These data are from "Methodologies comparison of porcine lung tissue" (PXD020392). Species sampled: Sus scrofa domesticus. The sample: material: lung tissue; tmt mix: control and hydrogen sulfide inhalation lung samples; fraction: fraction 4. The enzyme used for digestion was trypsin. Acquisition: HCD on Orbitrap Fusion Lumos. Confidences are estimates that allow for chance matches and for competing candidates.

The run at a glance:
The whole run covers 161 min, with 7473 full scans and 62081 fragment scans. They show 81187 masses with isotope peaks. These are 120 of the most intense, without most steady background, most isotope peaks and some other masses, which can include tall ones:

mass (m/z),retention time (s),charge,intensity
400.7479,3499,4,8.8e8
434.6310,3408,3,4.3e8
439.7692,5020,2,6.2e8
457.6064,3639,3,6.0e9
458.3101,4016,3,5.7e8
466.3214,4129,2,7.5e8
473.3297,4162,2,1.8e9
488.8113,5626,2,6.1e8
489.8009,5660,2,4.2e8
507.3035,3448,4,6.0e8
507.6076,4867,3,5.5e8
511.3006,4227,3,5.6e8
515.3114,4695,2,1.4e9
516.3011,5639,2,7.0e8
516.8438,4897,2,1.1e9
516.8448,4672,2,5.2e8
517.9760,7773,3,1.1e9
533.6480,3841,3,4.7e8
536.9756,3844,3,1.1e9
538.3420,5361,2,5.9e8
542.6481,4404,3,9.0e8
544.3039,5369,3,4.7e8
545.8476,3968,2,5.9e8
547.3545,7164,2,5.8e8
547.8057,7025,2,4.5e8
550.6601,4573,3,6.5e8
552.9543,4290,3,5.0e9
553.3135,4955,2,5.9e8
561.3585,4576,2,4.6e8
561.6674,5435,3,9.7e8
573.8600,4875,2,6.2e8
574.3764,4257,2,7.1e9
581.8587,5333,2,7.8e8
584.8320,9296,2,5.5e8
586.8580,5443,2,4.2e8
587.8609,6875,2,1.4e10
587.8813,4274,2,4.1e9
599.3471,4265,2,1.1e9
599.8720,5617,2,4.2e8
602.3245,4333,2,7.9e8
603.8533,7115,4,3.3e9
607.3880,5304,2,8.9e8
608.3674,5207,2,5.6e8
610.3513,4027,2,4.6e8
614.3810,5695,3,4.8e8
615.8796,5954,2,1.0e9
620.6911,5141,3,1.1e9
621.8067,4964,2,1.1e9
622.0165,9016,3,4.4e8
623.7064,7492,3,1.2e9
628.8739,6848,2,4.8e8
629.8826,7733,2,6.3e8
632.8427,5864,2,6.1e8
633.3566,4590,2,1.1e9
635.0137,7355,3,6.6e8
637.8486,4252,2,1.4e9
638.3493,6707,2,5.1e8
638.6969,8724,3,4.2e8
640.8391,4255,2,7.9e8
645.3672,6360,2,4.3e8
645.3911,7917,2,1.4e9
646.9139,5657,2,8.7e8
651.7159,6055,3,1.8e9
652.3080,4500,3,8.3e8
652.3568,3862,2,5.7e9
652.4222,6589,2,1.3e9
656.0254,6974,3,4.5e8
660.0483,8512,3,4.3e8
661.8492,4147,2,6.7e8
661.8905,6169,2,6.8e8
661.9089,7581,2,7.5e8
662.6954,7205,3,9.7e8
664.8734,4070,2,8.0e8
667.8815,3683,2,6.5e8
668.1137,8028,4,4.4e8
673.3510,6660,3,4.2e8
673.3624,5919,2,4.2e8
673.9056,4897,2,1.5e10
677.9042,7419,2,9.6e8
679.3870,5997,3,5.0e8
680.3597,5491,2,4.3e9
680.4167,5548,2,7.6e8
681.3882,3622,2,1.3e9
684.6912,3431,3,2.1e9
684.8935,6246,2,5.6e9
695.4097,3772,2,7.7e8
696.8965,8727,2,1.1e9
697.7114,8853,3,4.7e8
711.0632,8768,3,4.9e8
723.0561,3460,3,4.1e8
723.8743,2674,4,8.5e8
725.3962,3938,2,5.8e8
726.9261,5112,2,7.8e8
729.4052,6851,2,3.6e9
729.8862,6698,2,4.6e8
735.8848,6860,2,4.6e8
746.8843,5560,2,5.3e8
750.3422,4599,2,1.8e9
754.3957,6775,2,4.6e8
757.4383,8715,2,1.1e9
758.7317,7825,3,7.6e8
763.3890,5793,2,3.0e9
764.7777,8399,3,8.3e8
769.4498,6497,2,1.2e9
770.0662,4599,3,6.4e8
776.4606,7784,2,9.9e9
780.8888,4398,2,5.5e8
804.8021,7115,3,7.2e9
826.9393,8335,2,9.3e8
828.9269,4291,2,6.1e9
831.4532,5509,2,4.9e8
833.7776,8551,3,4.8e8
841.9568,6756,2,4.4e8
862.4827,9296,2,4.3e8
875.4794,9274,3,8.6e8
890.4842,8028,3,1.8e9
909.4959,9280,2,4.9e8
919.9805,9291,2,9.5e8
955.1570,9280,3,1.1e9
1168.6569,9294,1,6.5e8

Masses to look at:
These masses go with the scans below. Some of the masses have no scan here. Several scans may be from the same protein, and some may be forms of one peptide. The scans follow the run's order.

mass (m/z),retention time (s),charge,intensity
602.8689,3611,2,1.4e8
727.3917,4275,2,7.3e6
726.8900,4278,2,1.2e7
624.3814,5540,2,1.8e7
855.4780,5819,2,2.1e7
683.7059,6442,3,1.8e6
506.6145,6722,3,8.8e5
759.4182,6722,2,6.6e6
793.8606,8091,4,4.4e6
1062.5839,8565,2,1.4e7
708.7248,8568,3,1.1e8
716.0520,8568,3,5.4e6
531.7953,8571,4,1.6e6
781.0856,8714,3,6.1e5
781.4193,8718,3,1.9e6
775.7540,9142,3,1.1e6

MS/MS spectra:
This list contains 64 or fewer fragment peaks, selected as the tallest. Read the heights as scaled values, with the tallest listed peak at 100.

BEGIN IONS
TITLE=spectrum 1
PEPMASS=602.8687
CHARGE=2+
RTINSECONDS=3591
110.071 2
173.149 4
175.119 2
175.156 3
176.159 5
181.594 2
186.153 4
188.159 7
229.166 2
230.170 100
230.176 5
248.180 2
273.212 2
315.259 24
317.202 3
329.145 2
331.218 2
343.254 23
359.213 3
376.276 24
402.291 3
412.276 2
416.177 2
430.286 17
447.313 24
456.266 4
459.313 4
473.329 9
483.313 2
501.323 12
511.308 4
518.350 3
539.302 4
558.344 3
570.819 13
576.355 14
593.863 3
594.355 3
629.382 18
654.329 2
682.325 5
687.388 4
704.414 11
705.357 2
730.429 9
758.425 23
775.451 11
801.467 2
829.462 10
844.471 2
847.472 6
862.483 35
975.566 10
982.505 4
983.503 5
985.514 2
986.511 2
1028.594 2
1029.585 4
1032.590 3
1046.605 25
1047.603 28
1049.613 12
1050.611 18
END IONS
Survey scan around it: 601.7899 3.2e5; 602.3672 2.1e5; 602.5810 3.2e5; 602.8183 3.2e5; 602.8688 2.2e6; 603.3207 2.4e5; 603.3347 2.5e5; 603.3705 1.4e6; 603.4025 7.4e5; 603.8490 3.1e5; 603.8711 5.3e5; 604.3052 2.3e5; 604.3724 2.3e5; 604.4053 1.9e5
Match: [TMT6plex]-ISAQEAK[TMT6plex] [0.99]
Protein: Enoyl-CoA hydratase, mitochondrial (ECHS1, A0A287AA21)
Annotation: [(230.17, "intact tag"), (315.26, "a1"), (329.15, "int. AQE"), (343.25, "b1"), (376.28, "y1"), (402.29, "a2"), (412.28, "b2-H2O"), (416.18, "int. SAQE"), (430.29, "b2"), (447.31, "y2"), (473.33, "a3"), (483.31, "b3-H2O"), (501.32, "b3"), (558.34, "y3-H2O"), (576.36, "y3"), (593.86, "prec-H2O²⁺"), (594.36, "prec-NH3²⁺"), (629.38, "b4"), (687.39, "y4-NH3"), (704.41, "y4"), (730.43, "a5"), (758.43, "b5"), (775.45, "y5"), (801.47, "a6"), (829.46, "b6"), (844.47, "y6-H2O"), (862.48, "y6")]

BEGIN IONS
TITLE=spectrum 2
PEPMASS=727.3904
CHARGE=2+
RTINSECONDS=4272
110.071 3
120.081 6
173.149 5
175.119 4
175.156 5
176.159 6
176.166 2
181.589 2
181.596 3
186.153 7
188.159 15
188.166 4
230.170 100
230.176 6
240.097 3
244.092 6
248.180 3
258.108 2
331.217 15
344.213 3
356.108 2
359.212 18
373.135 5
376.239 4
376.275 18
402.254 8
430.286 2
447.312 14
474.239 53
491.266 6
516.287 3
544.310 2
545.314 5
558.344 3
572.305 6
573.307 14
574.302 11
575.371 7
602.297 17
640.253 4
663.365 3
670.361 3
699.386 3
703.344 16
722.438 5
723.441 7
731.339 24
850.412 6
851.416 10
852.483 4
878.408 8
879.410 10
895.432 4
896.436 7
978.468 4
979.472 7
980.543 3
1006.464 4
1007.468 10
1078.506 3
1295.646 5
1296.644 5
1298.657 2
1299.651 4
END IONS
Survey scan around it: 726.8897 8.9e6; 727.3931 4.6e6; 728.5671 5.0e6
Match: [TMT6plex]-EDQEFQAK[TMT6plex] picked at isotope +1 [0.99]
Protein: p125 (A0A8D1STI9)
Annotation: [(120.08, "imm. F"), (230.17, "intact tag"), (331.22, "a1"), (359.21, "b1"), (373.14, "int. DQE"), (376.28, "y1"), (430.29, "y2-NH3"), (447.31, "y2"), (474.24, "b2"), (558.34, "y3-NH3"), (574.30, "a3"), (575.37, "y3"), (602.30, "b3"), (703.34, "a4"), (722.44, "y4"), (723.44, "y4 M+1"), (731.34, "b4"), (850.41, "a5"), (851.42, "a5 M+1"), (878.41, "b5"), (879.41, "b5 M+1"), (978.47, "a6"), (979.47, "a6 M+1"), (1006.46, "b6"), (1007.47, "b6 M+1")]

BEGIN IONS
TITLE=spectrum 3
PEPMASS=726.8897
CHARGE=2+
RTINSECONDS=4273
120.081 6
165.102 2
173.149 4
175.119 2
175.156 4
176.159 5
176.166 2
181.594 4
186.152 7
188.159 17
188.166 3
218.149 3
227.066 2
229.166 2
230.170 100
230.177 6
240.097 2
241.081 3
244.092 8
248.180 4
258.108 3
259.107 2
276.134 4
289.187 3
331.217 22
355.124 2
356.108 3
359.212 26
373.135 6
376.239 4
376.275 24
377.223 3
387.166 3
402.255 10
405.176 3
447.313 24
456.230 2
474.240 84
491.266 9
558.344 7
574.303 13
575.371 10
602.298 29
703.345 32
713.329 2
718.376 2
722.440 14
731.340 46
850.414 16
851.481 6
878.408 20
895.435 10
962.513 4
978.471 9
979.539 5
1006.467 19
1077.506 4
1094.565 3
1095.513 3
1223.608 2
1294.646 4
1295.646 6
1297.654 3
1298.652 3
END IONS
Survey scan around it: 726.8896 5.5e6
Match: [TMT6plex]-EDQEFQAK[TMT6plex] [0.99]
Protein: p125 (A0A8D1STI9)
Annotation: [(120.08, "imm. F"), (230.17, "intact tag"), (240.10, "int. QE-H2O"), (244.09, "int. DQ"), (258.11, "int. QE"), (276.13, "int. FQ"), (331.22, "a1"), (355.12, "int. DQE-H2O"), (359.21, "b1"), (373.14, "int. DQE"), (376.28, "y1"), (387.17, "int. QEF-H2O"), (405.18, "int. QEF"), (447.31, "y2"), (456.23, "b2-H2O"), (474.24, "b2"), (558.34, "y3-NH3"), (574.30, "a3"), (575.37, "y3"), (602.30, "b3"), (703.35, "a4"), (713.33, "b4-H2O"), (718.38, "prec-NH3²⁺"), (722.44, "y4"), (731.34, "b4"), (850.41, "a5"), (851.48, "y5"), (878.41, "b5"), (962.51, "y6-NH3"), (978.47, "a6"), (979.54, "y6"), (1006.47, "b6"), (1077.51, "b7"), (1094.57, "y7")]

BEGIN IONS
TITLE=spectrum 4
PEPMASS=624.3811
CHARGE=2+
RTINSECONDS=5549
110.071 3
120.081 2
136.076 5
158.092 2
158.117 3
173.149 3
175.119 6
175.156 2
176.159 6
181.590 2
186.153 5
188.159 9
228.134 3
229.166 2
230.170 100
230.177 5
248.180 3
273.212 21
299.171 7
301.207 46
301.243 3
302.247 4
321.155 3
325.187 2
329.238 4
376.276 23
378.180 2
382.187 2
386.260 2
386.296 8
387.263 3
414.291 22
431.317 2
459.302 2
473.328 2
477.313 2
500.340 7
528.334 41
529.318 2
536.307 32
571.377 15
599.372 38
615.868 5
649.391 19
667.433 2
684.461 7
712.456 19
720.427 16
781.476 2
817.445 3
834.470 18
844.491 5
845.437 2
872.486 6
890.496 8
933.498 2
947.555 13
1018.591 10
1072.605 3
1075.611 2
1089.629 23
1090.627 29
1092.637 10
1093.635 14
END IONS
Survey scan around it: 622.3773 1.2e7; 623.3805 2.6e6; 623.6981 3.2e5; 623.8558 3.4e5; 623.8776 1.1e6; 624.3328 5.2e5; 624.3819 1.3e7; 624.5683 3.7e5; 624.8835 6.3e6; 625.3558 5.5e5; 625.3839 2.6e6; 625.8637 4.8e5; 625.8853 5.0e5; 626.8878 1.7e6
Match: [TMT6plex]-ALNALC[Carbamidomethyl]K[TMT6plex] [0.99]
Protein: Enoyl-CoA hydratase, mitochondrial (ECHS1, A0A287AA21)
Annotation: [(228.13, "int. LN"), (230.17, "intact tag"), (273.21, "a1"), (299.17, "int. LNA"), (301.21, "b1"), (376.28, "y1"), (386.30, "a2"), (414.29, "b2"), (500.34, "a3"), (528.33, "b3"), (536.31, "y2"), (571.38, "a4"), (599.37, "b4"), (615.87, "prec-NH3²⁺"), (649.39, "y3"), (684.46, "a5"), (712.46, "b5"), (720.43, "y4"), (817.45, "y5-NH3"), (834.47, "y5"), (844.49, "a6"), (872.49, "b6"), (947.56, "y6")]

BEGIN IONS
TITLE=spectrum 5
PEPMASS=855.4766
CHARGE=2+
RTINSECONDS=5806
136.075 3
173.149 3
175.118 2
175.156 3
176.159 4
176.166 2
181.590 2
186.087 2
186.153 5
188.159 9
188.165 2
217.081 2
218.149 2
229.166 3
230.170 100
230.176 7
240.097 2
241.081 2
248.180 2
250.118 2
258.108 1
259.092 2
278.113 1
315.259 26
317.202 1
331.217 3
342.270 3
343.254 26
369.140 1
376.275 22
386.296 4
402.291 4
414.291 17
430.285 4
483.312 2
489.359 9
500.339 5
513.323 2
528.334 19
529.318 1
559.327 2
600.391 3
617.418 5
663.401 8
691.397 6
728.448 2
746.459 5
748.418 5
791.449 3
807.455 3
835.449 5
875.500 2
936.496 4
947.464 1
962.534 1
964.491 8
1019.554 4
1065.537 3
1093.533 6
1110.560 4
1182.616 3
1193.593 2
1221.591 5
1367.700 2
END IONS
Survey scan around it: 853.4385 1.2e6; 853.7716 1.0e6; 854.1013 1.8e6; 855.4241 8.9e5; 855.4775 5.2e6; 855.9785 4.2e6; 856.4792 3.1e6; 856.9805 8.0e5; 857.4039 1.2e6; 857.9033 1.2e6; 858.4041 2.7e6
Match: not identified

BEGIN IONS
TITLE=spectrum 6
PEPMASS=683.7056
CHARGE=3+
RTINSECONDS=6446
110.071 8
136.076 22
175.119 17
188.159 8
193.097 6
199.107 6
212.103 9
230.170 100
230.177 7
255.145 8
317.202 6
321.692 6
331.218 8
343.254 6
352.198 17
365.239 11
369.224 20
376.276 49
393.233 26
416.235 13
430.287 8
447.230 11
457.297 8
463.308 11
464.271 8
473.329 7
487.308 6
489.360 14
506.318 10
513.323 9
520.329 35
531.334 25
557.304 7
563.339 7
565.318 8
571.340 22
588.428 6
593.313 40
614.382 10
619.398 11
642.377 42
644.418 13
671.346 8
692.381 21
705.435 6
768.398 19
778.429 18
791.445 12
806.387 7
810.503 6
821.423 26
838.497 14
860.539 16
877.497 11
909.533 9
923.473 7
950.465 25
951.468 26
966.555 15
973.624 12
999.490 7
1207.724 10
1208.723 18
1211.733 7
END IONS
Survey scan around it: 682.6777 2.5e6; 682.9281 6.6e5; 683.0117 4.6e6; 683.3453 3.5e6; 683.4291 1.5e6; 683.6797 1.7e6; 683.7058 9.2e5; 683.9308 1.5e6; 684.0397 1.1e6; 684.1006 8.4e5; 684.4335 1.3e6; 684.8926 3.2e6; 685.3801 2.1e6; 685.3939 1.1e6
Match: [TMT6plex]-LNNAPVAGYEGDVGSK[TMT6plex] [0.99]
Protein: CMP-N-acetylneuraminate-beta-galactosamide-alpha-2,3-sialyltransferase 4 (ST3GAL4, A0A8D0HXY6)
Annotation: [(136.08, "imm. Y"), (230.17, "intact tag"), (343.25, "b1"), (376.28, "y1"), (457.30, "b2"), (463.31, "y2"), (520.33, "y3"), (571.34, "b3"), (614.38, "a4"), (619.40, "y4"), (642.38, "b4"), (791.45, "y6"), (810.50, "a6"), (838.50, "b6"), (909.53, "b7"), (966.56, "b8")]
Likely also present: [TMT6plex]-SFEVEEVETPNSTPPR [z=3] - y1 175.12, y3 369.22, b2 464.27, y5 557.30, b3 593.31, y6 671.35, b4 692.38, y7 768.40, b5 821.42, b6 950.47

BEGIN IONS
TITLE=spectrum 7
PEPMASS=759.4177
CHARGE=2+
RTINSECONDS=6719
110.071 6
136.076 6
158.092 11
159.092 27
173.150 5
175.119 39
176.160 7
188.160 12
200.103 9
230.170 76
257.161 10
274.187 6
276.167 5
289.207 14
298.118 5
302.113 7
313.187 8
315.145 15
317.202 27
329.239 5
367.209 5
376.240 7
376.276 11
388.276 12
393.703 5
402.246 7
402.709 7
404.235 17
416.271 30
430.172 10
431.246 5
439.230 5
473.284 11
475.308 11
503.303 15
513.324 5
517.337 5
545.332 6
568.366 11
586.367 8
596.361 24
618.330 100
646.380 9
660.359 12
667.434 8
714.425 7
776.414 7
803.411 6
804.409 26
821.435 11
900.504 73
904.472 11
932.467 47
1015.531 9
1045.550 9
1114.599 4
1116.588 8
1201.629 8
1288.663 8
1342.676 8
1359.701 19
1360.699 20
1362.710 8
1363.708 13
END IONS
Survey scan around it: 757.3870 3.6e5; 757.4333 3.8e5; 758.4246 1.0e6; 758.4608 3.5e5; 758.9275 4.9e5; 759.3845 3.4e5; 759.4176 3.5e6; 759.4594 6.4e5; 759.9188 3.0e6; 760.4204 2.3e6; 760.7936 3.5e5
Match: [TMT6plex]-SSVDWQIAQVR [0.99]
Protein: Argininosuccinate lyase (A0A8D1NJT9)
Annotation: [(158.09, "y1-NH3"), (159.09, "imm. W"), (175.12, "y1"), (200.10, "int. AQ"), (230.17, "intact tag"), (257.16, "y2-NH3"), (274.19, "y2"), (289.21, "a1"), (302.11, "int. DW"), (313.19, "int. QIA"), (315.15, "int. WQ"), (317.20, "b1"), (376.24, "a2"), (402.25, "y3"), (404.24, "b2"), (430.17, "int. DWQ"), (473.28, "y4"), (475.31, "a3"), (503.30, "b3"), (586.37, "y5"), (618.33, "b4"), (714.43, "y6"), (776.41, "a5"), (804.41, "b5"), (900.50, "y7"), (904.47, "a6"), (932.47, "b6"), (1015.53, "y8"), (1045.55, "b7"), (1114.60, "y9"), (1116.59, "b8"), (1201.63, "y10")]

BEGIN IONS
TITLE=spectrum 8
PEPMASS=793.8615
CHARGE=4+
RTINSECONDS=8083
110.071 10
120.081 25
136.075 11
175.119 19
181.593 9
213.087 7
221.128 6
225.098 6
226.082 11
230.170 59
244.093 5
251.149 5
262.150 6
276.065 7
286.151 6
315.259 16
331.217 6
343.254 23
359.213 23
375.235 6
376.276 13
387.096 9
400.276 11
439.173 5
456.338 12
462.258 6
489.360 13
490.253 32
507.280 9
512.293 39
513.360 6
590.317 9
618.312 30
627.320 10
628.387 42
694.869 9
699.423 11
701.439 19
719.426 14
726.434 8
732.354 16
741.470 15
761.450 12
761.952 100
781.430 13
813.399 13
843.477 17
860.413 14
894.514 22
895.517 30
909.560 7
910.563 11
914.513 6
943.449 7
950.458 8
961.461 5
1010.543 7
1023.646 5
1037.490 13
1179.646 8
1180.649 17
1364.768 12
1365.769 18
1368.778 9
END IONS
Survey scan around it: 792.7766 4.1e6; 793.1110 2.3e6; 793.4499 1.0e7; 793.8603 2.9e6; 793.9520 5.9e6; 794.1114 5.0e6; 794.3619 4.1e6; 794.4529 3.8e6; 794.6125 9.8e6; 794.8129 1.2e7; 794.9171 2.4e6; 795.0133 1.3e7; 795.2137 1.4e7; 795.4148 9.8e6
Match: [TMT6plex]-EMQNQTFQDC[Carbamidomethyl]YSGGFLSHWDHLSR [0.99]
Protein: Enoyl-CoA hydratase, mitochondrial (ECHS1, A0A287AA21)
Annotation: [(110.07, "imm. H"), (120.08, "imm. F"), (136.08, "imm. Y"), (175.12, "y1"), (230.17, "intact tag"), (262.15, "y2"), (331.22, "a1"), (359.21, "b1"), (375.24, "y3"), (439.17, "int. HWD"), (462.26, "a2"), (490.25, "b2"), (512.29, "y4"), (590.32, "a3"), (618.31, "b3"), (627.32, "y5"), (732.35, "b4"), (813.40, "y6"), (860.41, "b5"), (943.45, "b6-H2O"), (950.46, "y7"), (961.46, "b6"), (1037.49, "y8")]
Likely also present: [TMT6plex]-LLQDSGAPDGTLNVIHGQHEAVNFIC[Carbamidomethyl]DHPDIK[TMT6plex] [z=5] - y1 376.28, b2 456.34, y2 489.36, b4 699.42, y4 701.44, b6 843.48, b7 914.51

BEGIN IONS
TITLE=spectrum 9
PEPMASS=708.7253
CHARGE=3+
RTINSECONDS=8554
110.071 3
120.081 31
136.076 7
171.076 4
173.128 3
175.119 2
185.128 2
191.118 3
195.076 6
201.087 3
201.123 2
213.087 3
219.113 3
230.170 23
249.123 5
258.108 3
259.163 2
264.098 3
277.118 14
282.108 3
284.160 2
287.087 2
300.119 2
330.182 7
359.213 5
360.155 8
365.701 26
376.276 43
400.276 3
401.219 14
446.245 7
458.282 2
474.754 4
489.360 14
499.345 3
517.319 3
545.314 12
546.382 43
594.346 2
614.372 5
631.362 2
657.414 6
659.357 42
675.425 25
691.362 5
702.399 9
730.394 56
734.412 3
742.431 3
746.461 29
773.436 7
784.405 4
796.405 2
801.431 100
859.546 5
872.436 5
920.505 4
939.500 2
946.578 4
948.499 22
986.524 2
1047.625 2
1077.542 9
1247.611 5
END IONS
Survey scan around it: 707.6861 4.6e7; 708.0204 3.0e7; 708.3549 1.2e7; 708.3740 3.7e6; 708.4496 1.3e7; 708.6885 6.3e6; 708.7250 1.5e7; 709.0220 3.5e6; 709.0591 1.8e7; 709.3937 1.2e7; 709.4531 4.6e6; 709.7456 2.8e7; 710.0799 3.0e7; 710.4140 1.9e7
Match: [TMT6plex]-ESVNAAFETSLAEGLK[TMT6plex] [0.99]
Protein: Enoyl-CoA hydratase, mitochondrial (ECHS1, A0A287AA21)
Annotation: [(120.08, "imm. F"), (173.13, "int. SL-CO"), (185.13, "int. LA"), (191.12, "int. AF-CO"), (201.09, "int. AE"), (201.12, "int. SL"), (219.11, "int. AF"), (230.17, "intact tag"), (249.12, "int. FE-CO"), (258.11, "int. AEG"), (277.12, "int. FE"), (359.21, "b1"), (376.28, "y1"), (446.25, "b2"), (489.36, "y2"), (517.32, "a3"), (545.31, "b3"), (546.38, "y3"), (631.36, "a4"), (657.41, "y4-H2O"), (659.36, "b4"), (675.43, "y4"), (702.40, "a5"), (730.39, "b5"), (746.46, "y5"), (773.44, "a6"), (784.41, "b6-NH3"), (801.43, "b6"), (859.55, "y6"), (920.51, "a7"), (946.58, "y7"), (948.50, "b7"), (1047.63, "y8"), (1077.54, "b8"), (1247.61, "b10-H2O")]

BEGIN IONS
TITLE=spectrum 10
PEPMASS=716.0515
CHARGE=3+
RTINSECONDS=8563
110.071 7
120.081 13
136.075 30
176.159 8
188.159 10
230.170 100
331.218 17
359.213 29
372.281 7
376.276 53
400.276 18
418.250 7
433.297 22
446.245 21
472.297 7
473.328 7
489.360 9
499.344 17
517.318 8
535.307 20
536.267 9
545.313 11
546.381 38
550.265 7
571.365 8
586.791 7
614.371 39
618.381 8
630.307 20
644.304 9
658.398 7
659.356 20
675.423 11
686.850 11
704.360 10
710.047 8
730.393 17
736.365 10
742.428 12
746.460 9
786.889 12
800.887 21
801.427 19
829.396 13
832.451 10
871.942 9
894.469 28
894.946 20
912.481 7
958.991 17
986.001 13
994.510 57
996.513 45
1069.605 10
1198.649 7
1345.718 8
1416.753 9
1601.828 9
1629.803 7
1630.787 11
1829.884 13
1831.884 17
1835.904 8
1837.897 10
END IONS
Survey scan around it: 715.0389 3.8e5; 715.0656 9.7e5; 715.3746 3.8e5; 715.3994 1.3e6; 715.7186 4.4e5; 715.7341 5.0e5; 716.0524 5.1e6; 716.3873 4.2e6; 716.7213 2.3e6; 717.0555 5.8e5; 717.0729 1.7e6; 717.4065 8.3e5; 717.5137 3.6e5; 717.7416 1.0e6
Match: no confident match

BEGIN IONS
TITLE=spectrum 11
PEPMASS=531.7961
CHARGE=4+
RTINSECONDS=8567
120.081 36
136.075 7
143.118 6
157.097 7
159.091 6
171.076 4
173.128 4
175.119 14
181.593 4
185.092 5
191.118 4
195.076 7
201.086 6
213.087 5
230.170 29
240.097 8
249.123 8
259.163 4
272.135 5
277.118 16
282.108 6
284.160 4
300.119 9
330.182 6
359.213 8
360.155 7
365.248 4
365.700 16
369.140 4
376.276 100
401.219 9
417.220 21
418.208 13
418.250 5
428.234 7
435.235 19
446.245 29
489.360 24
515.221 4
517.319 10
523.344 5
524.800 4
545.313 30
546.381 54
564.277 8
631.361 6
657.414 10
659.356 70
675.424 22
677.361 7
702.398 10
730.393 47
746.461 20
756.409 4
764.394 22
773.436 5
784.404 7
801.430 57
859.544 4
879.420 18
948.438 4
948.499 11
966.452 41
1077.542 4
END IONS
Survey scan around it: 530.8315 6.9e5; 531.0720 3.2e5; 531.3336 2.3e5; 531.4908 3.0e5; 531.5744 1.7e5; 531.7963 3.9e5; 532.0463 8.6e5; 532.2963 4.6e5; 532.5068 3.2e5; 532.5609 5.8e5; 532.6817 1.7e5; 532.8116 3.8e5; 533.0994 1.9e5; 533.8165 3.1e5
Same neutral mass as scan 9, in a different charge state and at about the same time. Recurring here: that scan's b7, b8, y1, y2, y3, y4, y5 and y6.
Match: [TMT6plex]-ESVNAAFETSLAEGLK[TMT6plex] [0.99]
Protein: Enoyl-CoA hydratase, mitochondrial (ECHS1, A0A287AA21)
Annotation: [(120.08, "imm. F"), (201.09, "int. AE"), (230.17, "intact tag"), (249.12, "int. FE-CO"), (277.12, "int. FE"), (359.21, "b1"), (376.28, "y1"), (418.25, "a2"), (428.23, "b2-H2O"), (446.25, "b2"), (489.36, "y2"), (517.32, "a3"), (545.31, "b3"), (546.38, "y3"), (631.36, "a4"), (657.41, "y4-H2O"), (659.36, "b4"), (675.42, "y4"), (702.40, "a5"), (730.39, "b5"), (746.46, "y5"), (773.44, "a6"), (784.40, "b6-NH3"), (801.43, "b6"), (859.54, "y6"), (948.50, "b7"), (1077.54, "b8")]

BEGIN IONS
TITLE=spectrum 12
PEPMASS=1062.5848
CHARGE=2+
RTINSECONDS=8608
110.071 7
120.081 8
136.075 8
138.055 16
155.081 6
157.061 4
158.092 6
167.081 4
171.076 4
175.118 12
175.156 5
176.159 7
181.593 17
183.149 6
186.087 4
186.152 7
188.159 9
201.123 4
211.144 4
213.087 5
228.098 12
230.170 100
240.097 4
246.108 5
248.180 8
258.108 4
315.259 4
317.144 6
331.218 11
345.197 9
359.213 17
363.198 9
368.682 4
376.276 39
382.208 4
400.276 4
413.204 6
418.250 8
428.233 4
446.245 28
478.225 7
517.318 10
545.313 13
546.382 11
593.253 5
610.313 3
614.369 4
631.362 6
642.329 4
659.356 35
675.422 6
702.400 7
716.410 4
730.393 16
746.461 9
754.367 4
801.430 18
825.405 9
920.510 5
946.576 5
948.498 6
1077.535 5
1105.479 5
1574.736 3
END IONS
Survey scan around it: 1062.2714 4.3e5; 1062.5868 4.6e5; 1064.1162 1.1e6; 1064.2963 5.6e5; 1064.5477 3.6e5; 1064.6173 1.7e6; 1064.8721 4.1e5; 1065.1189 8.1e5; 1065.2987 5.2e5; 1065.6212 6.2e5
The same neutral mass as scan 11, in a different charge state. The peaks in common include scan 11's b5, b6, b7, b8, y1, y3, y4 and y5.
Match: [TMT6plex]-ESVNAAFETSLAEGLK[TMT6plex] [0.99]
Protein: Enoyl-CoA hydratase, mitochondrial (ECHS1, A0A287AA21)
Annotation: [(120.08, "imm. F"), (158.09, "int. NA-CO"), (186.09, "int. NA"), (201.12, "int. SL"), (230.17, "intact tag"), (240.10, "int. AEG-H2O"), (258.11, "int. AEG"), (331.22, "a1"), (359.21, "b1"), (376.28, "y1"), (418.25, "a2"), (428.23, "b2-H2O"), (446.25, "b2"), (517.32, "a3"), (545.31, "b3"), (546.38, "y3"), (631.36, "a4"), (642.33, "b4-NH3"), (659.36, "b4"), (675.42, "y4"), (702.40, "a5"), (730.39, "b5"), (746.46, "y5"), (801.43, "b6"), (920.51, "a7"), (946.58, "y7"), (948.50, "b7"), (1077.54, "b8")]

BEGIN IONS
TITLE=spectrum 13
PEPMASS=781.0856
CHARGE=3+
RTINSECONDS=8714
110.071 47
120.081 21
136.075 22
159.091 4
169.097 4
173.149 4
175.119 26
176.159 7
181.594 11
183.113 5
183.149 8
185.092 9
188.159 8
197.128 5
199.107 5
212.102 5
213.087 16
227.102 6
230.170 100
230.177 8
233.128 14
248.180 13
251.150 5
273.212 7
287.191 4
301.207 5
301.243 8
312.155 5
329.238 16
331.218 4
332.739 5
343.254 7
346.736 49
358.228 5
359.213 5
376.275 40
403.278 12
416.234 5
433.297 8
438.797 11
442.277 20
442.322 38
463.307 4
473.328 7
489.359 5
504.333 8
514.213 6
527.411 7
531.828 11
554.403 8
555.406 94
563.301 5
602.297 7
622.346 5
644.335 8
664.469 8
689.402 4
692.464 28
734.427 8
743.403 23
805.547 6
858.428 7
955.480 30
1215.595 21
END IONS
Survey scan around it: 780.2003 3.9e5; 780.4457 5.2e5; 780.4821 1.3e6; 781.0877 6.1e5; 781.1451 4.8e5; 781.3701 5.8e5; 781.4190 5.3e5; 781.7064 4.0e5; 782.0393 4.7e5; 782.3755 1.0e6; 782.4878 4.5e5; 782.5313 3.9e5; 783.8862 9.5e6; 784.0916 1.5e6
Match: [TMT6plex]-VLLHLAADPYPDVSDLAM[Oxidation]R [0.90]
Protein: Regulatory-associated protein of mTOR (RPTOR, I3L942)
Annotation: [(110.07, "imm. H"), (136.08, "imm. Y"), (175.12, "y1"), (185.09, "int. DP-CO"), (213.09, "int. DP"), (230.17, "intact tag"), (251.15, "int. LH"), (301.24, "a1"), (312.16, "int. PDV"), (329.24, "b1"), (346.74, "b4²⁺"), (403.28, "b5²⁺"), (438.80, "b6²⁺"), (442.28, "y4-CH4SO"), (442.32, "b2"), (514.21, "int. PDVSD"), (527.41, "a3"), (531.83, "b8²⁺"), (555.41, "b3"), (644.34, "y6-CH4SO"), (664.47, "a4"), (692.46, "b4"), (743.40, "y7-CH4SO"), (805.55, "b5"), (858.43, "y8-CH4SO"), (955.48, "y9-CH4SO"), (1215.60, "y11-CH4SO")]

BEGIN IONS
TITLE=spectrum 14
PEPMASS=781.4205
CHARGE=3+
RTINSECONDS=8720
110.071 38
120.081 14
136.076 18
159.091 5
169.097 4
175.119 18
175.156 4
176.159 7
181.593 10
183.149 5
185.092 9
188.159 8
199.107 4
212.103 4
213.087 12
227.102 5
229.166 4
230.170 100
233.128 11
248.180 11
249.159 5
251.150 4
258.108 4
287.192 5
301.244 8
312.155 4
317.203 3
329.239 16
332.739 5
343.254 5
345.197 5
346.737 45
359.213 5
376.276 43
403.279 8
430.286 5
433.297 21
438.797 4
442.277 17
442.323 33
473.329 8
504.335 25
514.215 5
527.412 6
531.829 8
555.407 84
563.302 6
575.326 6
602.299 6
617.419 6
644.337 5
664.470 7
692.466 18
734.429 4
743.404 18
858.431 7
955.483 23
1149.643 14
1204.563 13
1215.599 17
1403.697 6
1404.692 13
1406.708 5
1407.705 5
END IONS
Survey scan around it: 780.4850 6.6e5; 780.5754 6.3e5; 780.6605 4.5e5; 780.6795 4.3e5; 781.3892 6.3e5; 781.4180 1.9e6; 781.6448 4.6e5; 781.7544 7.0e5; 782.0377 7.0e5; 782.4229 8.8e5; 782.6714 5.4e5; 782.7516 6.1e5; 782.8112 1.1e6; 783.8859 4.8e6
Match: [TMT6plex]-VLLHLAADPYPDVSDLAM[Oxidation]R picked at isotope +1 [0.50] or [TMT6plex]-VLLHLAADP[Oxidation]YPDVSDLAMR picked at isotope +1 [0.10] or [TMT6plex]-VLLHLAADPYP[Oxidation]DVSDLAMR picked at isotope +1 [0.10] or something unlisted [0.30]
Protein: Regulatory-associated protein of mTOR (RPTOR, I3L942), if the peptide is right
Annotation for the first candidate: [(110.07, "imm. H"), (136.08, "imm. Y"), (175.12, "y1"), (230.17, "intact tag"), (258.11, "int. AAD"), (301.24, "a1"), (312.16, "int. PDV"), (329.24, "b1"), (346.74, "b4²⁺"), (403.28, "b5²⁺"), (438.80, "b6²⁺"), (442.28, "y4-CH4SO"), (442.32, "b2"), (514.22, "int. PDVSD"), (527.41, "a3"), (531.83, "b8²⁺"), (555.41, "b3"), (644.34, "y6-CH4SO"), (664.47, "a4"), (692.47, "b4"), (743.40, "y7-CH4SO"), (858.43, "y8-CH4SO"), (955.48, "y9-CH4SO"), (1215.60, "y11-CH4SO")]

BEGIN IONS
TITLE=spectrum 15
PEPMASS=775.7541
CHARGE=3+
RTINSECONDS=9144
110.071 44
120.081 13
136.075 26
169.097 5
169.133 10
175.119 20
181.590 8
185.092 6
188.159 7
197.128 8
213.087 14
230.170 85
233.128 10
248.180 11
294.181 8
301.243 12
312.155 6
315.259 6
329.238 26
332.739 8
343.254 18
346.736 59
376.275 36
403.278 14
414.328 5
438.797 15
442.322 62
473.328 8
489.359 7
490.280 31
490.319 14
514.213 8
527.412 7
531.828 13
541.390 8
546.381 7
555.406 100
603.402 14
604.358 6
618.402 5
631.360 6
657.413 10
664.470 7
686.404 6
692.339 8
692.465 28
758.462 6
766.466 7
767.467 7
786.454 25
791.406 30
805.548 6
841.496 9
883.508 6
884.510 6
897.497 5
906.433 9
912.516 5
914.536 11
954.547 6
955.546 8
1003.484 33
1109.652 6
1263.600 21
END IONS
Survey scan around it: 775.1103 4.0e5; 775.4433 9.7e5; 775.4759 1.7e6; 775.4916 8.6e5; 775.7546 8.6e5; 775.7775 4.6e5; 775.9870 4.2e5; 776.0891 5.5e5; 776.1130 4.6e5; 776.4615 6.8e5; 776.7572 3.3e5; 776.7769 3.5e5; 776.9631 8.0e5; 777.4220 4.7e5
Compared with scan 13, the neutral mass is about 15.99 Da lighter. Shared peaks include that scan's b3, b4, b4²⁺, b5, b5²⁺, b6²⁺, b8²⁺ and y1.
Match: [TMT6plex]-VLLHLAADPYPDVSDLAMR [0.99]
Protein: Regulatory-associated protein of mTOR (RPTOR, I3L942)
Annotation: [(110.07, "imm. H"), (136.08, "imm. Y"), (175.12, "y1"), (185.09, "int. DP-CO"), (213.09, "int. DP"), (230.17, "intact tag"), (301.24, "a1"), (312.16, "int. PDV"), (329.24, "b1"), (346.74, "b4²⁺"), (403.28, "b5²⁺"), (414.33, "a2"), (438.80, "b6²⁺"), (442.32, "b2"), (490.28, "y4"), (514.21, "int. PDVSD"), (527.41, "a3"), (531.83, "b8²⁺"), (555.41, "b3"), (664.47, "a4"), (692.34, "y6"), (692.47, "b4"), (791.41, "y7"), (805.55, "b5"), (906.43, "y8"), (1003.48, "y9"), (1263.60, "y11")]
Likely also present: [TMT6plex]-IVSQEPAYPPVFYLNK[TMT6plex] [z=3] - y1 376.28, y2 490.32, y3 603.40, b4 657.41, y4 766.47, b5 786.45, b6 883.51, b7 954.55, y7 1109.65

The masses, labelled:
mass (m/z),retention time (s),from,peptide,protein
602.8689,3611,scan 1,[TMT6plex]-ISAQEAK[TMT6plex],ECHS1
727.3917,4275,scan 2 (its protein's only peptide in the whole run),[TMT6plex]-EDQEFQAK[TMT6plex] picked at isotope +1,p125 (A0A8D1STI9) (rests on one peptide)
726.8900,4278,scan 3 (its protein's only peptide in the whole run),[TMT6plex]-EDQEFQAK[TMT6plex],p125 (A0A8D1STI9) (rests on one peptide)
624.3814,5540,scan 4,[TMT6plex]-ALNALC[Carbamidomethyl]K[TMT6plex],ECHS1
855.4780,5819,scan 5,no label,-
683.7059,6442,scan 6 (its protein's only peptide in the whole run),[TMT6plex]-LNNAPVAGYEGDVGSK[TMT6plex],ST3GAL4 (rests on one peptide)
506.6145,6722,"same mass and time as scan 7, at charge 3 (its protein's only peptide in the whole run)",[TMT6plex]-SSVDWQIAQVR,Argininosuccinate lyase (A0A8D1NJT9) (rests on one peptide)
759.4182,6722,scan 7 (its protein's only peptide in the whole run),[TMT6plex]-SSVDWQIAQVR,Argininosuccinate lyase (A0A8D1NJT9) (rests on one peptide)
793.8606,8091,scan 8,[TMT6plex]-EMQNQTFQDC[Carbamidomethyl]YSGGFLSHWDHLSR,ECHS1
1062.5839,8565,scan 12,[TMT6plex]-ESVNAAFETSLAEGLK[TMT6plex],ECHS1
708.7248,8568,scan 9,[TMT6plex]-ESVNAAFETSLAEGLK[TMT6plex],ECHS1
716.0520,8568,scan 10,no label,-
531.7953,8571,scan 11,[TMT6plex]-ESVNAAFETSLAEGLK[TMT6plex],ECHS1
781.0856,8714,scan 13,[TMT6plex]-VLLHLAADPYPDVSDLAM[Oxidation]R,RPTOR
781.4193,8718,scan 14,[TMT6plex]-VLLHLAADPYPDVSDLAM[Oxidation]R picked at isotope +1 (uncertain),"RPTOR, if the peptide is right"
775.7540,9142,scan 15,[TMT6plex]-VLLHLAADPYPDVSDLAMR,RPTOR

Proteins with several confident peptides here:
- Scans 1, 4, 8, 9, 11 and 12: 4 peptides of Enoyl-CoA hydratase, mitochondrial (ECHS1, A0A287AA21). These scans cover residues 95-101, 140-163, 236-242 and 280-295 of its 328 residues.